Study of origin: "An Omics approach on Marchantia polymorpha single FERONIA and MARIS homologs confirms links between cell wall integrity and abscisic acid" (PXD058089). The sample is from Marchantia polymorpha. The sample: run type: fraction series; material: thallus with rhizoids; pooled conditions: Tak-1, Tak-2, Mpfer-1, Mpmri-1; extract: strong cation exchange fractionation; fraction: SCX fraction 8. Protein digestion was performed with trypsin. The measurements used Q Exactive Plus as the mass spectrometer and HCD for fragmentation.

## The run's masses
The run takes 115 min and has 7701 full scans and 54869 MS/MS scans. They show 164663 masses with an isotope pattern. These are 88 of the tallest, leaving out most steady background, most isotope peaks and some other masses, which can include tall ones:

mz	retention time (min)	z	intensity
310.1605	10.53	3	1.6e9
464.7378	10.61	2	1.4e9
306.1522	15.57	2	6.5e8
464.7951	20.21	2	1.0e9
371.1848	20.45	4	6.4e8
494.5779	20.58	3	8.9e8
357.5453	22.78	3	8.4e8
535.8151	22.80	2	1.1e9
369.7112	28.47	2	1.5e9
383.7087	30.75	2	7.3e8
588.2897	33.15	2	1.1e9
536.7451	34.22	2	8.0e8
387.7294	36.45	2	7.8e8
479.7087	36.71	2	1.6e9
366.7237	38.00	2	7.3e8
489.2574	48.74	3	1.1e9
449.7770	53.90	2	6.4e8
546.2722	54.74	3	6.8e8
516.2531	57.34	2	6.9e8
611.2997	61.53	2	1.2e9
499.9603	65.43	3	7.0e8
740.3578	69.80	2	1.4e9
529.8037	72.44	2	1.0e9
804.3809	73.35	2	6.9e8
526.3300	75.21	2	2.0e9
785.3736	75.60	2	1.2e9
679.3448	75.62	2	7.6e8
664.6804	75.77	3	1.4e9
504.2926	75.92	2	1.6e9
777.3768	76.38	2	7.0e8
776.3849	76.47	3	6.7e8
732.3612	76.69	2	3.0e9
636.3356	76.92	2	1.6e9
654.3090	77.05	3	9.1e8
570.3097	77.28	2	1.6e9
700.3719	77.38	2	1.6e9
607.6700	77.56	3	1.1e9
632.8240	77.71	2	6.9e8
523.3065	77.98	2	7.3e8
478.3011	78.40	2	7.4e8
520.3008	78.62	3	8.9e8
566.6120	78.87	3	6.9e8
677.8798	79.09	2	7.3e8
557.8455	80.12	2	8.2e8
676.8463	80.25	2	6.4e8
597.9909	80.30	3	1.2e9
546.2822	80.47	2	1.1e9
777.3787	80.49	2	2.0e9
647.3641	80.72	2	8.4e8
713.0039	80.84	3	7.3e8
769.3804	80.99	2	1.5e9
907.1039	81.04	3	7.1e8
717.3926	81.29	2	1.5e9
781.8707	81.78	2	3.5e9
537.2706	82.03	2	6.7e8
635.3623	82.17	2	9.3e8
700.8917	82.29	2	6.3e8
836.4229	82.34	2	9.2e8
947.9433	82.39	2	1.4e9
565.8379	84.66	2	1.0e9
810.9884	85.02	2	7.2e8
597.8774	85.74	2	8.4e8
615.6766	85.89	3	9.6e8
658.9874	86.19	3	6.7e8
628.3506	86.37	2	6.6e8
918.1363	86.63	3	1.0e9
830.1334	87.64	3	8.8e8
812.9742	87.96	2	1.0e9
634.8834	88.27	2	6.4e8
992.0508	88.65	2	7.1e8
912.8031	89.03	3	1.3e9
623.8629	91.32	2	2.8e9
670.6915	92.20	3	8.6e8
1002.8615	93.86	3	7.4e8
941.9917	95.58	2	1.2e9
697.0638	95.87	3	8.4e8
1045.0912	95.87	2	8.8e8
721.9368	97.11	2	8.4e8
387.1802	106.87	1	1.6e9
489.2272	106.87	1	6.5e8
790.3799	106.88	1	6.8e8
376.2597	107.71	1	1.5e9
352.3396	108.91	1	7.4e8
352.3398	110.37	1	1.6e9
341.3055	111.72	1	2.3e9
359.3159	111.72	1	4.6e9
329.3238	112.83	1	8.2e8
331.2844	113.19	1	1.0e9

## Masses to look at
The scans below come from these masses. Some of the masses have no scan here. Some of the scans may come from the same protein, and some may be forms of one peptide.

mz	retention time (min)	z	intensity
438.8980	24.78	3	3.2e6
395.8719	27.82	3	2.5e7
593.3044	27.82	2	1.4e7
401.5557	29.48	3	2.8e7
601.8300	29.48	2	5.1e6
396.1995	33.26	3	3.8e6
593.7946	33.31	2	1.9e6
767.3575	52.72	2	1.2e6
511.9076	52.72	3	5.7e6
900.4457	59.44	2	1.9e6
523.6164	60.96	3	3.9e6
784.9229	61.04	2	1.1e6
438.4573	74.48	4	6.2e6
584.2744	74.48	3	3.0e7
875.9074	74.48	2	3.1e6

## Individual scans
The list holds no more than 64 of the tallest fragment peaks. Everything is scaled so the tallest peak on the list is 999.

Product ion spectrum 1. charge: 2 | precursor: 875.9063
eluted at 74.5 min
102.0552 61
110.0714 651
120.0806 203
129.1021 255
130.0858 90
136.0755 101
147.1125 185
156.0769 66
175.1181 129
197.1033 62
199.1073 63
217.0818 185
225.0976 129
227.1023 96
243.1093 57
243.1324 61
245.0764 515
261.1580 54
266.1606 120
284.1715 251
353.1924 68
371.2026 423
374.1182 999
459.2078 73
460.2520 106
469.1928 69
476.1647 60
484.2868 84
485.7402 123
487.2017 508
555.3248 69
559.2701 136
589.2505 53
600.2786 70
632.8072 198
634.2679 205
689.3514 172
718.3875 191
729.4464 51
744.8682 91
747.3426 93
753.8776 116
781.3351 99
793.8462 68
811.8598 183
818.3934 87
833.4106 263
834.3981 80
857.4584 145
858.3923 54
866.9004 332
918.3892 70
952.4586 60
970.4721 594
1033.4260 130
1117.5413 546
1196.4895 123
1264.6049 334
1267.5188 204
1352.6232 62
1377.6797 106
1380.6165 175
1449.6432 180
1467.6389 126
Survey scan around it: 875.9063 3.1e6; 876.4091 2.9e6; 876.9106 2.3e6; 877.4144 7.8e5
Best hit: DEELFFHDYAISHK
Posterior probability: 0.99
Source protein: L-ascorbate peroxidase (AXG93_4773s1240, A0A176WKK7)
Peak annotations: 147.1125 y(1), 284.1715 y(2), 371.2026 y(3), 484.2868 y(4), 555.3248 y(5), 718.3875 y(6), 833.4106 y(7), 970.4721 y(8), 485.7402 y(8)++, 1117.5413 y(9), 559.2701 y(9)++, 1264.6049 y(10), 632.8072 y(10)++, 1377.6797 y(11), 689.3514 y(11)++, 753.8776 y(12)++, 818.3934 y(13)++, 245.0764 b(2), 374.1182 b(3), 487.2017 b(4), 634.2679 b(5), 781.3351 b(6), 918.3892 b(7), 1033.4260 b(8), 1196.4895 b(9), 1267.5188 b(10), 1380.6165 b(11), 1467.6389 b(12), 129.1021 y(1)-H2O, 130.0858 y(1)-NH3, 266.1606 y(2)-H2O, 353.1924 y(3)-H2O, 952.4586 y(8)-H2O, 744.8682 y(12)-H2O++, 469.1928 b(4)-H2O, 1449.6432 b(12)-H2O, 793.8462 b(13)-H2O++, 217.0818 a(2), 459.2078 a(4), 866.9004 p-H2O++, 197.1033 int(SH-CO), 225.0976 int(SH), 243.1324 int(EL), 261.1580 int(LF), 102.0552 immonium E, 110.0714 immonium H, 120.0806 immonium F, 136.0755 immonium Y

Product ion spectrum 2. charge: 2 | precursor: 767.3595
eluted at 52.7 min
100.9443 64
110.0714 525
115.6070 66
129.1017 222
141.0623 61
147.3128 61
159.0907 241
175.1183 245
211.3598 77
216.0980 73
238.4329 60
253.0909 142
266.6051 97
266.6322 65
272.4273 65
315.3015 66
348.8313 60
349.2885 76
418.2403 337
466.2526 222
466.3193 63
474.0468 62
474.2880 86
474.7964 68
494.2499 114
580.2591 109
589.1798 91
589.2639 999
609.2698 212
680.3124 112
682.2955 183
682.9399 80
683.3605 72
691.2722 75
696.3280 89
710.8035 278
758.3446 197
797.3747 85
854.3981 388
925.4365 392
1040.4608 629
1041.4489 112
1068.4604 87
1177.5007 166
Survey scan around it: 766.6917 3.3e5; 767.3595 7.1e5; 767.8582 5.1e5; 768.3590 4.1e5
Best hit: LGWHDAGTYDAATR
Posterior probability: 0.99
Source protein: L-ascorbate peroxidase (AXG93_4773s1240, A0A176WKK7)
Peak annotations: 175.1183 y(1), 418.2403 y(4), 696.3280 y(6), 797.3747 y(7), 854.3981 y(8), 925.4365 y(9), 1040.4608 y(10), 589.2639 y(11)++, 682.2955 y(12)++, 494.2499 b(4), 609.2698 b(5), 680.3124 b(6), 580.2591 y(11)-H2O++, 466.2526 a(4), 758.3446 p-H2O++, 253.0909 int(HD), 110.0714 immonium H, 159.0907 immonium W

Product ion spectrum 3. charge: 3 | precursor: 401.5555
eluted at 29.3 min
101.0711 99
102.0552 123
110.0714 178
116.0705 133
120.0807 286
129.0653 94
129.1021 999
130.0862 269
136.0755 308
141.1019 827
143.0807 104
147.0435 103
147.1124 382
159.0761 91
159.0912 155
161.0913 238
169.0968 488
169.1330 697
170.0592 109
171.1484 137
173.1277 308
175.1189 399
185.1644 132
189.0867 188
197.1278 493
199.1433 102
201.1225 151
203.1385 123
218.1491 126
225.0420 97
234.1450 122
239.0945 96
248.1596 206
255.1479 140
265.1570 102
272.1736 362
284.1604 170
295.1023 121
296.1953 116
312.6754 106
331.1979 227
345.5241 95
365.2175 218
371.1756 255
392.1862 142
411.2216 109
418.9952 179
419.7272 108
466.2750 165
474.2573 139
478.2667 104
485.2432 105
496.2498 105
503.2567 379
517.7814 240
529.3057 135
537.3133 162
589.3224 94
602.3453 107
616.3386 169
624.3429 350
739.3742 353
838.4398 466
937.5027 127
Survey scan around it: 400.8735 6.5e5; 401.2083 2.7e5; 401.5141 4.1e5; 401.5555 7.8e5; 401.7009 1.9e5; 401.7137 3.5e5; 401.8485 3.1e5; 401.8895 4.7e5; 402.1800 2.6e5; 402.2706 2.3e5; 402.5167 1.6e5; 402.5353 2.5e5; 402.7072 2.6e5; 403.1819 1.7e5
Best hit: PAPVVDSAYRK
Posterior probability: 0.99
Source protein: L-ascorbate peroxidase (AXG93_4773s1240, A0A176WKK7)
Peak annotations: 147.1124 y(1), 466.2750 y(3), 537.3133 y(4), 624.3429 y(5), 312.6754 y(5)++, 739.3742 y(6), 838.4398 y(7), 419.7272 y(7)++, 937.5027 y(8), 517.7814 y(9)++, 345.5241 y(9)+++, 169.0968 b(2), 365.2175 b(4), 129.1021 y(1)-H2O, 130.0862 y(1)-NH3, 141.1019 a(2), 296.1953 int(PVV), 411.2216 int(PVVD), 136.0755 immonium Y

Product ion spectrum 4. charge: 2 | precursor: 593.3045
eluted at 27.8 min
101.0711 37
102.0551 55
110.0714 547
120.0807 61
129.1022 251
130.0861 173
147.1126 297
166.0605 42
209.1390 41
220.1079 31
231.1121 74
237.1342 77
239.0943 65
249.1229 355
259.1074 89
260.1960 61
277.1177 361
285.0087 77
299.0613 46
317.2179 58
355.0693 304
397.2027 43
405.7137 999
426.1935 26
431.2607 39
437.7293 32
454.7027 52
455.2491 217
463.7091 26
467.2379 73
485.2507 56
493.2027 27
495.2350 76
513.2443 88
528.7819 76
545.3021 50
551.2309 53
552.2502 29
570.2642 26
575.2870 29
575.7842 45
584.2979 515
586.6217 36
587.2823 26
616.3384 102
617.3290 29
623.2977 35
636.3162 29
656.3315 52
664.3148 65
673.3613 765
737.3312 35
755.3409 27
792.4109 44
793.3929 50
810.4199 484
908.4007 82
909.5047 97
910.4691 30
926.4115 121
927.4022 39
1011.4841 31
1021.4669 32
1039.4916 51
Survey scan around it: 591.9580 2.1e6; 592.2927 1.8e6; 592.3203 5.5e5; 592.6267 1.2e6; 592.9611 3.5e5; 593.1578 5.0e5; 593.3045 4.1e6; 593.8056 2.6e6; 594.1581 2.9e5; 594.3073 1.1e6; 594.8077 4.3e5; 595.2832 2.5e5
Best hit: EFVHGANNGLK
Posterior probability: 0.99
Source protein: L-ascorbate peroxidase (AXG93_4773s1240, A0A176WKK7)
Peak annotations: 147.1126 y(1), 260.1960 y(2), 317.2179 y(3), 431.2607 y(4), 545.3021 y(5), 616.3384 y(6), 673.3613 y(7), 810.4199 y(8), 405.7137 y(8)++, 455.2491 y(9)++, 528.7819 y(10)++, 277.1177 b(2), 513.2443 b(4), 570.2642 b(5), 755.3409 b(7), 926.4115 b(9), 463.7091 b(9)++, 1039.4916 b(10), 129.1022 y(1)-H2O, 130.0861 y(1)-NH3, 656.3315 y(7)-NH3, 793.3929 y(8)-NH3, 397.2027 y(8)-NH3++, 259.1074 b(2)-H2O, 495.2350 b(4)-H2O, 552.2502 b(5)-H2O, 623.2977 b(6)-H2O, 737.3312 b(7)-H2O, 426.1935 b(8)-H2O++, 908.4007 b(9)-H2O, 454.7027 b(9)-H2O++, 102.0551 a(1), 249.1229 a(2), 485.2507 a(4), 584.2979 p-H2O++, 209.1390 int(VH-CO), 237.1342 int(VH), 110.0714 immonium H, 120.0807 immonium F

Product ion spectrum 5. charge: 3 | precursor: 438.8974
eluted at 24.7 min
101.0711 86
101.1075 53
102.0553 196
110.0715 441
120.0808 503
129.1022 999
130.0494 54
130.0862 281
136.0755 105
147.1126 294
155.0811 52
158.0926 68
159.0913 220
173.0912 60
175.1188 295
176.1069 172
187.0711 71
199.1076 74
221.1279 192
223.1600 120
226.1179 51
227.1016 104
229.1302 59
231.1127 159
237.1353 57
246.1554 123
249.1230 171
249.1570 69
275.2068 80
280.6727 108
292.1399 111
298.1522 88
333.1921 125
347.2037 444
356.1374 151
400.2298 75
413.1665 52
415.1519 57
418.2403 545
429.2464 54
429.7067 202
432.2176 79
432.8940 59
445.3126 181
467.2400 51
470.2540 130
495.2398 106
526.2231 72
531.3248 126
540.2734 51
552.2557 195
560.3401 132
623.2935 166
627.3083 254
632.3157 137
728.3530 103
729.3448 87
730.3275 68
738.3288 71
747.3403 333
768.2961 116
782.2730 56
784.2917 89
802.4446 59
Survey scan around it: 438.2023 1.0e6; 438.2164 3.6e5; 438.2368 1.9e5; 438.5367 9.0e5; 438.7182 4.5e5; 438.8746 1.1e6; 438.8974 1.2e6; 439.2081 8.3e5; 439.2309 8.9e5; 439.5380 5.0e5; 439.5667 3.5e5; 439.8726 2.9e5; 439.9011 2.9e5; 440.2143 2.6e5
Relative to scan 4, this peptide measures about 129.08 Da heavier. Shared peaks include scan 4's y(1). Shifted by that mass, divided by the ion's charge: scan 4's y(4) to 560.3401 (y(5) here), y(7) to 802.4446 (y(8) here), y(8)++ to 470.2540 (y(9)++ here).
Best hit: EFVHGANN(deam)GLKK
Posterior probability: 0.99
Source protein: L-ascorbate peroxidase (AXG93_4773s1240, A0A176WKK7)
Peak annotations: 147.1126 y(1), 275.2068 y(2), 445.3126 y(4), 223.1600 y(4)++, 560.3401 y(5), 280.6727 y(5)++, 802.4446 y(8), 470.2540 y(9)++, 129.1022 y(1)-H2O, 130.0862 y(1)-NH3, 495.2398 b(4)-H2O, 552.2557 b(5)-H2O, 623.2935 b(6)-H2O, 102.0553 a(1), 249.1230 a(2), 432.8940 p-H2O+++, 101.1075 immonium K, 110.0715 immonium H, 120.0808 immonium F

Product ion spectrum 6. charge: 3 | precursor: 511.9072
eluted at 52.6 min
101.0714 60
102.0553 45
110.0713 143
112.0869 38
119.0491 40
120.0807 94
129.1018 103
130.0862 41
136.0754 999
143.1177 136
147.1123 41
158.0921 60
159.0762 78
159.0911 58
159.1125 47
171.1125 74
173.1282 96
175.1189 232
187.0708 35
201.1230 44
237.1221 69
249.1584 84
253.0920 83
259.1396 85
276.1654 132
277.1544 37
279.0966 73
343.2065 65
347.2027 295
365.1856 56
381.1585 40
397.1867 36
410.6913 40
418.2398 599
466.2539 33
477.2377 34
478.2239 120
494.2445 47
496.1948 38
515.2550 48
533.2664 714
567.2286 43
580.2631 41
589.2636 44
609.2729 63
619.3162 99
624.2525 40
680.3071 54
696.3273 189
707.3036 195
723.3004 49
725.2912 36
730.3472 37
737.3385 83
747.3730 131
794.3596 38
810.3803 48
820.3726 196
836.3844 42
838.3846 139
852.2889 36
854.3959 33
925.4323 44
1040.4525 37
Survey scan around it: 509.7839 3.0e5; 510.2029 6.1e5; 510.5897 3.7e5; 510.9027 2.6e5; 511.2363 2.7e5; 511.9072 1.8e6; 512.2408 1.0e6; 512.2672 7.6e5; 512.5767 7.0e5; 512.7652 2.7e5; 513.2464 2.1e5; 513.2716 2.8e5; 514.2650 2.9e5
Same neutral mass as scan 2, at another charge and at about the same time. Shared peaks include scan 2's b(6), y(1), y(4), y(6), y(8), y(9), y(10) and y(11)++.
Best hit: LGWHDAGTYDAATR
Posterior probability: 0.99
Source protein: L-ascorbate peroxidase (AXG93_4773s1240, A0A176WKK7)
Peak annotations: 175.1189 y(1), 276.1654 y(2), 347.2027 y(3), 418.2398 y(4), 533.2664 y(5), 696.3273 y(6), 854.3959 y(8), 925.4323 y(9), 1040.4525 y(10), 589.2636 y(11)++, 171.1125 b(2), 494.2445 b(4), 609.2729 b(5), 680.3071 b(6), 737.3385 b(7), 838.3846 b(8), 158.0921 y(1)-NH3, 259.1396 y(2)-NH3, 515.2550 y(5)-H2O, 836.3844 y(8)-H2O, 580.2631 y(11)-H2O++, 820.3726 b(8)-H2O, 410.6913 b(8)-H2O++, 143.1177 a(2), 466.2539 a(4), 159.0762 int(GT), 187.0708 int(DA), 253.0920 int(HD), 279.0966 int(YD), 496.1948 int(GWHD), 110.0713 immonium H, 112.0869 immonium R-NH3, 136.0754 immonium Y, 159.0911 immonium W

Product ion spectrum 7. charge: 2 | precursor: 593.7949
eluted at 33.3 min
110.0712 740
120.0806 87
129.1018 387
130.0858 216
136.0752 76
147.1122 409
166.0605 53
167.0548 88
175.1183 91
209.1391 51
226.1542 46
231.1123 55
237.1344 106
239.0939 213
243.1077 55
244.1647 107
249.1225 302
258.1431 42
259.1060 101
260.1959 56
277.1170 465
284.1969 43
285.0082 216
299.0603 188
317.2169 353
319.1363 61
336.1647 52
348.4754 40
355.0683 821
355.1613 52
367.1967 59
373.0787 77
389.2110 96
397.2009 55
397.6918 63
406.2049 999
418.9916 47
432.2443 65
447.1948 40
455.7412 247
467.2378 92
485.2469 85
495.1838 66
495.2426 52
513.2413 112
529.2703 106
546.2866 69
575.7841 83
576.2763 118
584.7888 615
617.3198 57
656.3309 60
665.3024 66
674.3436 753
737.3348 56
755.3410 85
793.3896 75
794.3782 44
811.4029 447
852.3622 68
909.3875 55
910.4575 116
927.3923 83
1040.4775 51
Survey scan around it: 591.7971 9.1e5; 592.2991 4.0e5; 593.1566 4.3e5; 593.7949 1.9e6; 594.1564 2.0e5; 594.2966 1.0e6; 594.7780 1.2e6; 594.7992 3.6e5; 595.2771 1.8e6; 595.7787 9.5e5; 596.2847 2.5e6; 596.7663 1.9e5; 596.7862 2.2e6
Against scan 4, the neutral mass is about 0.98 Da heavier. The peaks in common include that scan's b(2), b(4), b(7), y(1), y(2) and y(3). Shifted by that mass: that scan's b(9) to 927.3923, b(10) to 1040.4775, y(4) to 432.2443, y(5) to 546.2866, y(6) to 617.3198.
Best hit: EFVHGANN(deam)GLK
Posterior probability: 0.99
Source protein: L-ascorbate peroxidase (AXG93_4773s1240, A0A176WKK7)
Peak annotations: 147.1122 y(1), 260.1959 y(2), 317.2169 y(3), 432.2443 y(4), 546.2866 y(5), 617.3198 y(6), 674.3436 y(7), 811.4029 y(8), 406.2049 y(8)++, 455.7412 y(9)++, 529.2703 y(10)++, 277.1170 b(2), 513.2413 b(4), 755.3410 b(7), 927.3923 b(9), 1040.4775 b(10), 129.1018 y(1)-H2O, 130.0858 y(1)-NH3, 794.3782 y(8)-NH3, 397.6918 y(8)-NH3++, 259.1060 b(2)-H2O, 737.3348 b(7)-H2O, 852.3622 b(8)-H2O, 909.3875 b(9)-H2O, 249.1225 a(2), 485.2469 a(4), 584.7888 p-H2O++, 209.1391 int(VH-CO), 237.1344 int(VH), 243.1077 int(GAN), 110.0712 immonium H, 120.0806 immonium F

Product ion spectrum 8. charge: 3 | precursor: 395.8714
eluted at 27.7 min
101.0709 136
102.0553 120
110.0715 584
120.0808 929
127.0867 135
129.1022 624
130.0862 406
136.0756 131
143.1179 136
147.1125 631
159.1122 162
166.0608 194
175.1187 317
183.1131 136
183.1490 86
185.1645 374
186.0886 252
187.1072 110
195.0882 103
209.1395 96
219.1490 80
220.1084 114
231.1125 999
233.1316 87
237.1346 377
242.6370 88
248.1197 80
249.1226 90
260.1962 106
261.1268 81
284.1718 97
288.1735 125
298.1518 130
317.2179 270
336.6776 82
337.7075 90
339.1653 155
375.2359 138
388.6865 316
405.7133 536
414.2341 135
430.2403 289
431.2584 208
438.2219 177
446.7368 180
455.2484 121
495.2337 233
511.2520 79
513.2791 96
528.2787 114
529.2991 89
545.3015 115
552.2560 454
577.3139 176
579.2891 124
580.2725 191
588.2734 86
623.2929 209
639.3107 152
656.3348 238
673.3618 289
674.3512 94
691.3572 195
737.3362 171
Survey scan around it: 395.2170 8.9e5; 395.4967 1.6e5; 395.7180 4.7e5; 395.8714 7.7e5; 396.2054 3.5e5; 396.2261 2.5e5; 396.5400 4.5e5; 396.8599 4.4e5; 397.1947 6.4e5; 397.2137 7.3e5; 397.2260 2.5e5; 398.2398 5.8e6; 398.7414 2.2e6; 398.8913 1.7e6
The same neutral mass as scan 4, at another charge and at about the same time. Shared peaks include scan 4's y(1), y(2), y(3), y(4), y(5), y(7), y(8)++ and y(9)++.
Best hit: EFVHGANNGLK
Posterior probability: 0.99
Source protein: L-ascorbate peroxidase (AXG93_4773s1240, A0A176WKK7)
Peak annotations: 147.1125 y(1), 260.1962 y(2), 317.2179 y(3), 159.1122 y(3)++, 431.2584 y(4), 545.3015 y(5), 673.3618 y(7), 405.7133 y(8)++, 455.2484 y(9)++, 129.1022 y(1)-H2O, 130.0862 y(1)-NH3, 414.2341 y(4)-NH3, 528.2787 y(5)-NH3, 656.3348 y(7)-NH3, 446.7368 y(9)-NH3++, 495.2337 b(4)-H2O, 248.1197 b(4)-H2O++, 552.2560 b(5)-H2O, 623.2929 b(6)-H2O, 737.3362 b(7)-H2O, 102.0553 a(1), 249.1226 a(2), 186.0886 int(AN), 195.0882 int(HG), 209.1395 int(VH-CO), 237.1346 int(VH), 110.0715 immonium H, 120.0808 immonium F

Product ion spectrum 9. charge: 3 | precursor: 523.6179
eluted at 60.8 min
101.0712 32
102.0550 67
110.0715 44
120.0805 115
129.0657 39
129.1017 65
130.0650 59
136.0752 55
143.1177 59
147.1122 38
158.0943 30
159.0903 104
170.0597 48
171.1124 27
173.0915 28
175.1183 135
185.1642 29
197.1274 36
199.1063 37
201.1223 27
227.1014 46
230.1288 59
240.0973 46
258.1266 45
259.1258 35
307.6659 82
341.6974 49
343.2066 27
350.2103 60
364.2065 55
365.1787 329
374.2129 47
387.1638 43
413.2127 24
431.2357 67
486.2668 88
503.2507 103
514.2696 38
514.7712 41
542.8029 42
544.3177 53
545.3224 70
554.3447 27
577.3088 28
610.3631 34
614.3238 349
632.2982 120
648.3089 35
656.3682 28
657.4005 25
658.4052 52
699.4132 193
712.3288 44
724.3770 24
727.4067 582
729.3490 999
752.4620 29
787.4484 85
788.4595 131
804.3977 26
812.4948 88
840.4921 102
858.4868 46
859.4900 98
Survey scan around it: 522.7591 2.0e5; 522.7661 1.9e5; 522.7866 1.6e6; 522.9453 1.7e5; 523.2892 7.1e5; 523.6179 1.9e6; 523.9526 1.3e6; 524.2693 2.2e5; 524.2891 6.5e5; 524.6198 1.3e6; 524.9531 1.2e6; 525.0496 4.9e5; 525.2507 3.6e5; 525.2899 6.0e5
Best hit: SRLEQLIPEEQAR
Posterior probability: 0.99
Source protein: Citrate synthase (AXG93_4776s1100, A0A176VS79)
Peak annotations: 175.1183 y(1), 374.2129 y(3), 503.2507 y(4), 632.2982 y(5), 729.3490 y(6), 365.1787 y(6)++, 486.2668 b(4), 614.3238 b(5), 307.6659 b(5)++, 727.4067 b(6), 364.2065 b(6)++, 840.4921 b(7), 158.0943 y(1)-NH3, 712.3288 y(6)-NH3, 699.4132 a(6), 812.4948 a(7), 199.1063 int(PE-CO), 227.1014 int(PE), 101.0712 immonium Q, 102.0550 immonium E

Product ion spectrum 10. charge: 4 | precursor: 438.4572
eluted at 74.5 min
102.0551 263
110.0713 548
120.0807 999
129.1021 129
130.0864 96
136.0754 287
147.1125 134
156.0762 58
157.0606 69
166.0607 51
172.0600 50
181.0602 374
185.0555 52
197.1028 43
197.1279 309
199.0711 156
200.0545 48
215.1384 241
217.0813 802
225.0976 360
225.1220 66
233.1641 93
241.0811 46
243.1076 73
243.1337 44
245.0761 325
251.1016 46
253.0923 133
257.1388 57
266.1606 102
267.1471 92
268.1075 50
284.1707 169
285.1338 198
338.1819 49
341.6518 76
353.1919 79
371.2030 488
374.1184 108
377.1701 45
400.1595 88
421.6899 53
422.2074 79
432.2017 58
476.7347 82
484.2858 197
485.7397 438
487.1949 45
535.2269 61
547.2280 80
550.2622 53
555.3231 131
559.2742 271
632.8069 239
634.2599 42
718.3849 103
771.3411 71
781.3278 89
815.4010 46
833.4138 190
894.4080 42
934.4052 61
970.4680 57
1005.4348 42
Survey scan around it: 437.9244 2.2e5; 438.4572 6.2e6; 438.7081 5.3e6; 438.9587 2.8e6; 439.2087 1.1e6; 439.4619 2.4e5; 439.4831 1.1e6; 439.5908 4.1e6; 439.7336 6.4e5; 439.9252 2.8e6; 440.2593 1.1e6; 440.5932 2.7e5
Same neutral mass as scan 1, at another charge and at about the same time. Shared peaks include scan 1's y(4), y(5), y(6), y(7), y(8), y(8)++, y(9)++ and y(10)++.
Best hit: DEELFFHDYAISHK
Posterior probability: 0.99
Source protein: L-ascorbate peroxidase (AXG93_4773s1240, A0A176WKK7)
Peak annotations: 147.1125 y(1), 284.1707 y(2), 371.2030 y(3), 484.2858 y(4), 555.3231 y(5), 718.3849 y(6), 833.4138 y(7), 970.4680 y(8), 485.7397 y(8)++, 559.2742 y(9)++, 632.8069 y(10)++, 422.2074 y(10)+++, 245.0761 b(2), 374.1184 b(3), 129.1021 y(1)-H2O, 130.0864 y(1)-NH3, 266.1606 y(2)-H2O, 267.1471 y(2)-NH3, 353.1919 y(3)-H2O, 815.4010 y(7)-H2O, 476.7347 y(8)-H2O++, 550.2622 y(9)-H2O++, 217.0813 a(2), 197.1028 int(SH-CO), 215.1384 int(EL-CO), 225.0976 int(SH), 225.1220 int(EL-H2O), 243.1337 int(EL), 253.0923 int(HD), 257.1388 int(FH-CO), 285.1338 int(FH), 338.1819 int(ISH), 400.1595 int(FHD), 432.2017 int(FFH), 487.1949 int(HDYA), 547.2280 int(FFHD), 102.0551 immonium E, 110.0713 immonium H, 120.0807 immonium F, 136.0754 immonium Y

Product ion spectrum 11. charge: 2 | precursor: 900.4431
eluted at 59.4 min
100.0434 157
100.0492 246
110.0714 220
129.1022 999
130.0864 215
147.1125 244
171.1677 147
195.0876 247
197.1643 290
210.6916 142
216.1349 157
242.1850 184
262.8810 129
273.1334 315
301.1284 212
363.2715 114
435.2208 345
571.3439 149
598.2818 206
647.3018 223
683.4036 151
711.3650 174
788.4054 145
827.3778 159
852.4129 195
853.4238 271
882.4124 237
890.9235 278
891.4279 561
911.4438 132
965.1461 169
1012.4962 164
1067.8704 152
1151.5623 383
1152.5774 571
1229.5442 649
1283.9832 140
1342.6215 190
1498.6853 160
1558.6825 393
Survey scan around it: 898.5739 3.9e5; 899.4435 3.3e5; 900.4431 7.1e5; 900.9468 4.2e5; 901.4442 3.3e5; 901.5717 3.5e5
Best hit: KLSELGC(cam)TAELYGSGSK
Posterior probability: 0.99
Source protein: L-ascorbate peroxidase (AXG93_4773s1240, A0A176WKK7)
Peak annotations: 147.1125 y(1), 435.2208 y(5), 598.2818 y(6), 711.3650 y(7), 911.4438 y(9), 1012.4962 y(10), 1229.5442 y(12), 1342.6215 y(13), 1558.6825 y(15), 242.1850 b(2), 571.3439 b(5), 788.4054 b(7), 827.3778 b(16)++, 129.1022 y(1)-H2O, 130.0864 y(1)-NH3, 216.1349 y(2)-H2O, 891.4279 p-H2O++

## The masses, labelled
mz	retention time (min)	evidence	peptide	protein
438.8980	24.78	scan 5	EFVHGANN(deam)GLKK	L-ascorbate peroxidase (A0A176WKK7)
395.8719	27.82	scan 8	EFVHGANNGLK	L-ascorbate peroxidase (A0A176WKK7)
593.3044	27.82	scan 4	EFVHGANNGLK	L-ascorbate peroxidase (A0A176WKK7)
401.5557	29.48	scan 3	PAPVVDSAYRK	L-ascorbate peroxidase (A0A176WKK7)
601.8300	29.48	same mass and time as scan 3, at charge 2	PAPVVDSAYRK	L-ascorbate peroxidase (A0A176WKK7)
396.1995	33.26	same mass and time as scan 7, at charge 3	EFVHGANN(deam)GLK	L-ascorbate peroxidase (A0A176WKK7)
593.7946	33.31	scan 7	EFVHGANN(deam)GLK	L-ascorbate peroxidase (A0A176WKK7)
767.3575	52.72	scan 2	LGWHDAGTYDAATR	L-ascorbate peroxidase (A0A176WKK7)
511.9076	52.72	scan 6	LGWHDAGTYDAATR	L-ascorbate peroxidase (A0A176WKK7)
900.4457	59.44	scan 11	KLSELGC(cam)TAELYGSGSK	L-ascorbate peroxidase (A0A176WKK7)
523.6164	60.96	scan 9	SRLEQLIPEEQAR	Citrate synthase (A0A176VS79)
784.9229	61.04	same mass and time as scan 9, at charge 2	SRLEQLIPEEQAR	Citrate synthase (A0A176VS79)
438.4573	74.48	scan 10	DEELFFHDYAISHK	L-ascorbate peroxidase (A0A176WKK7)
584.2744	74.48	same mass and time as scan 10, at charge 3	DEELFFHDYAISHK	L-ascorbate peroxidase (A0A176WKK7)
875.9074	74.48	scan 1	DEELFFHDYAISHK	L-ascorbate peroxidase (A0A176WKK7)

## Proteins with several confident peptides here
- Scans 1, 2, 3, 4, 5, 6, 7, 8, 10 and 11: 6 peptides of L-ascorbate peroxidase (AXG93_4773s1240, A0A176WKK7). These scans cover residues 76-86, 111-124, 137-148 and 298-328 of its 369 residues.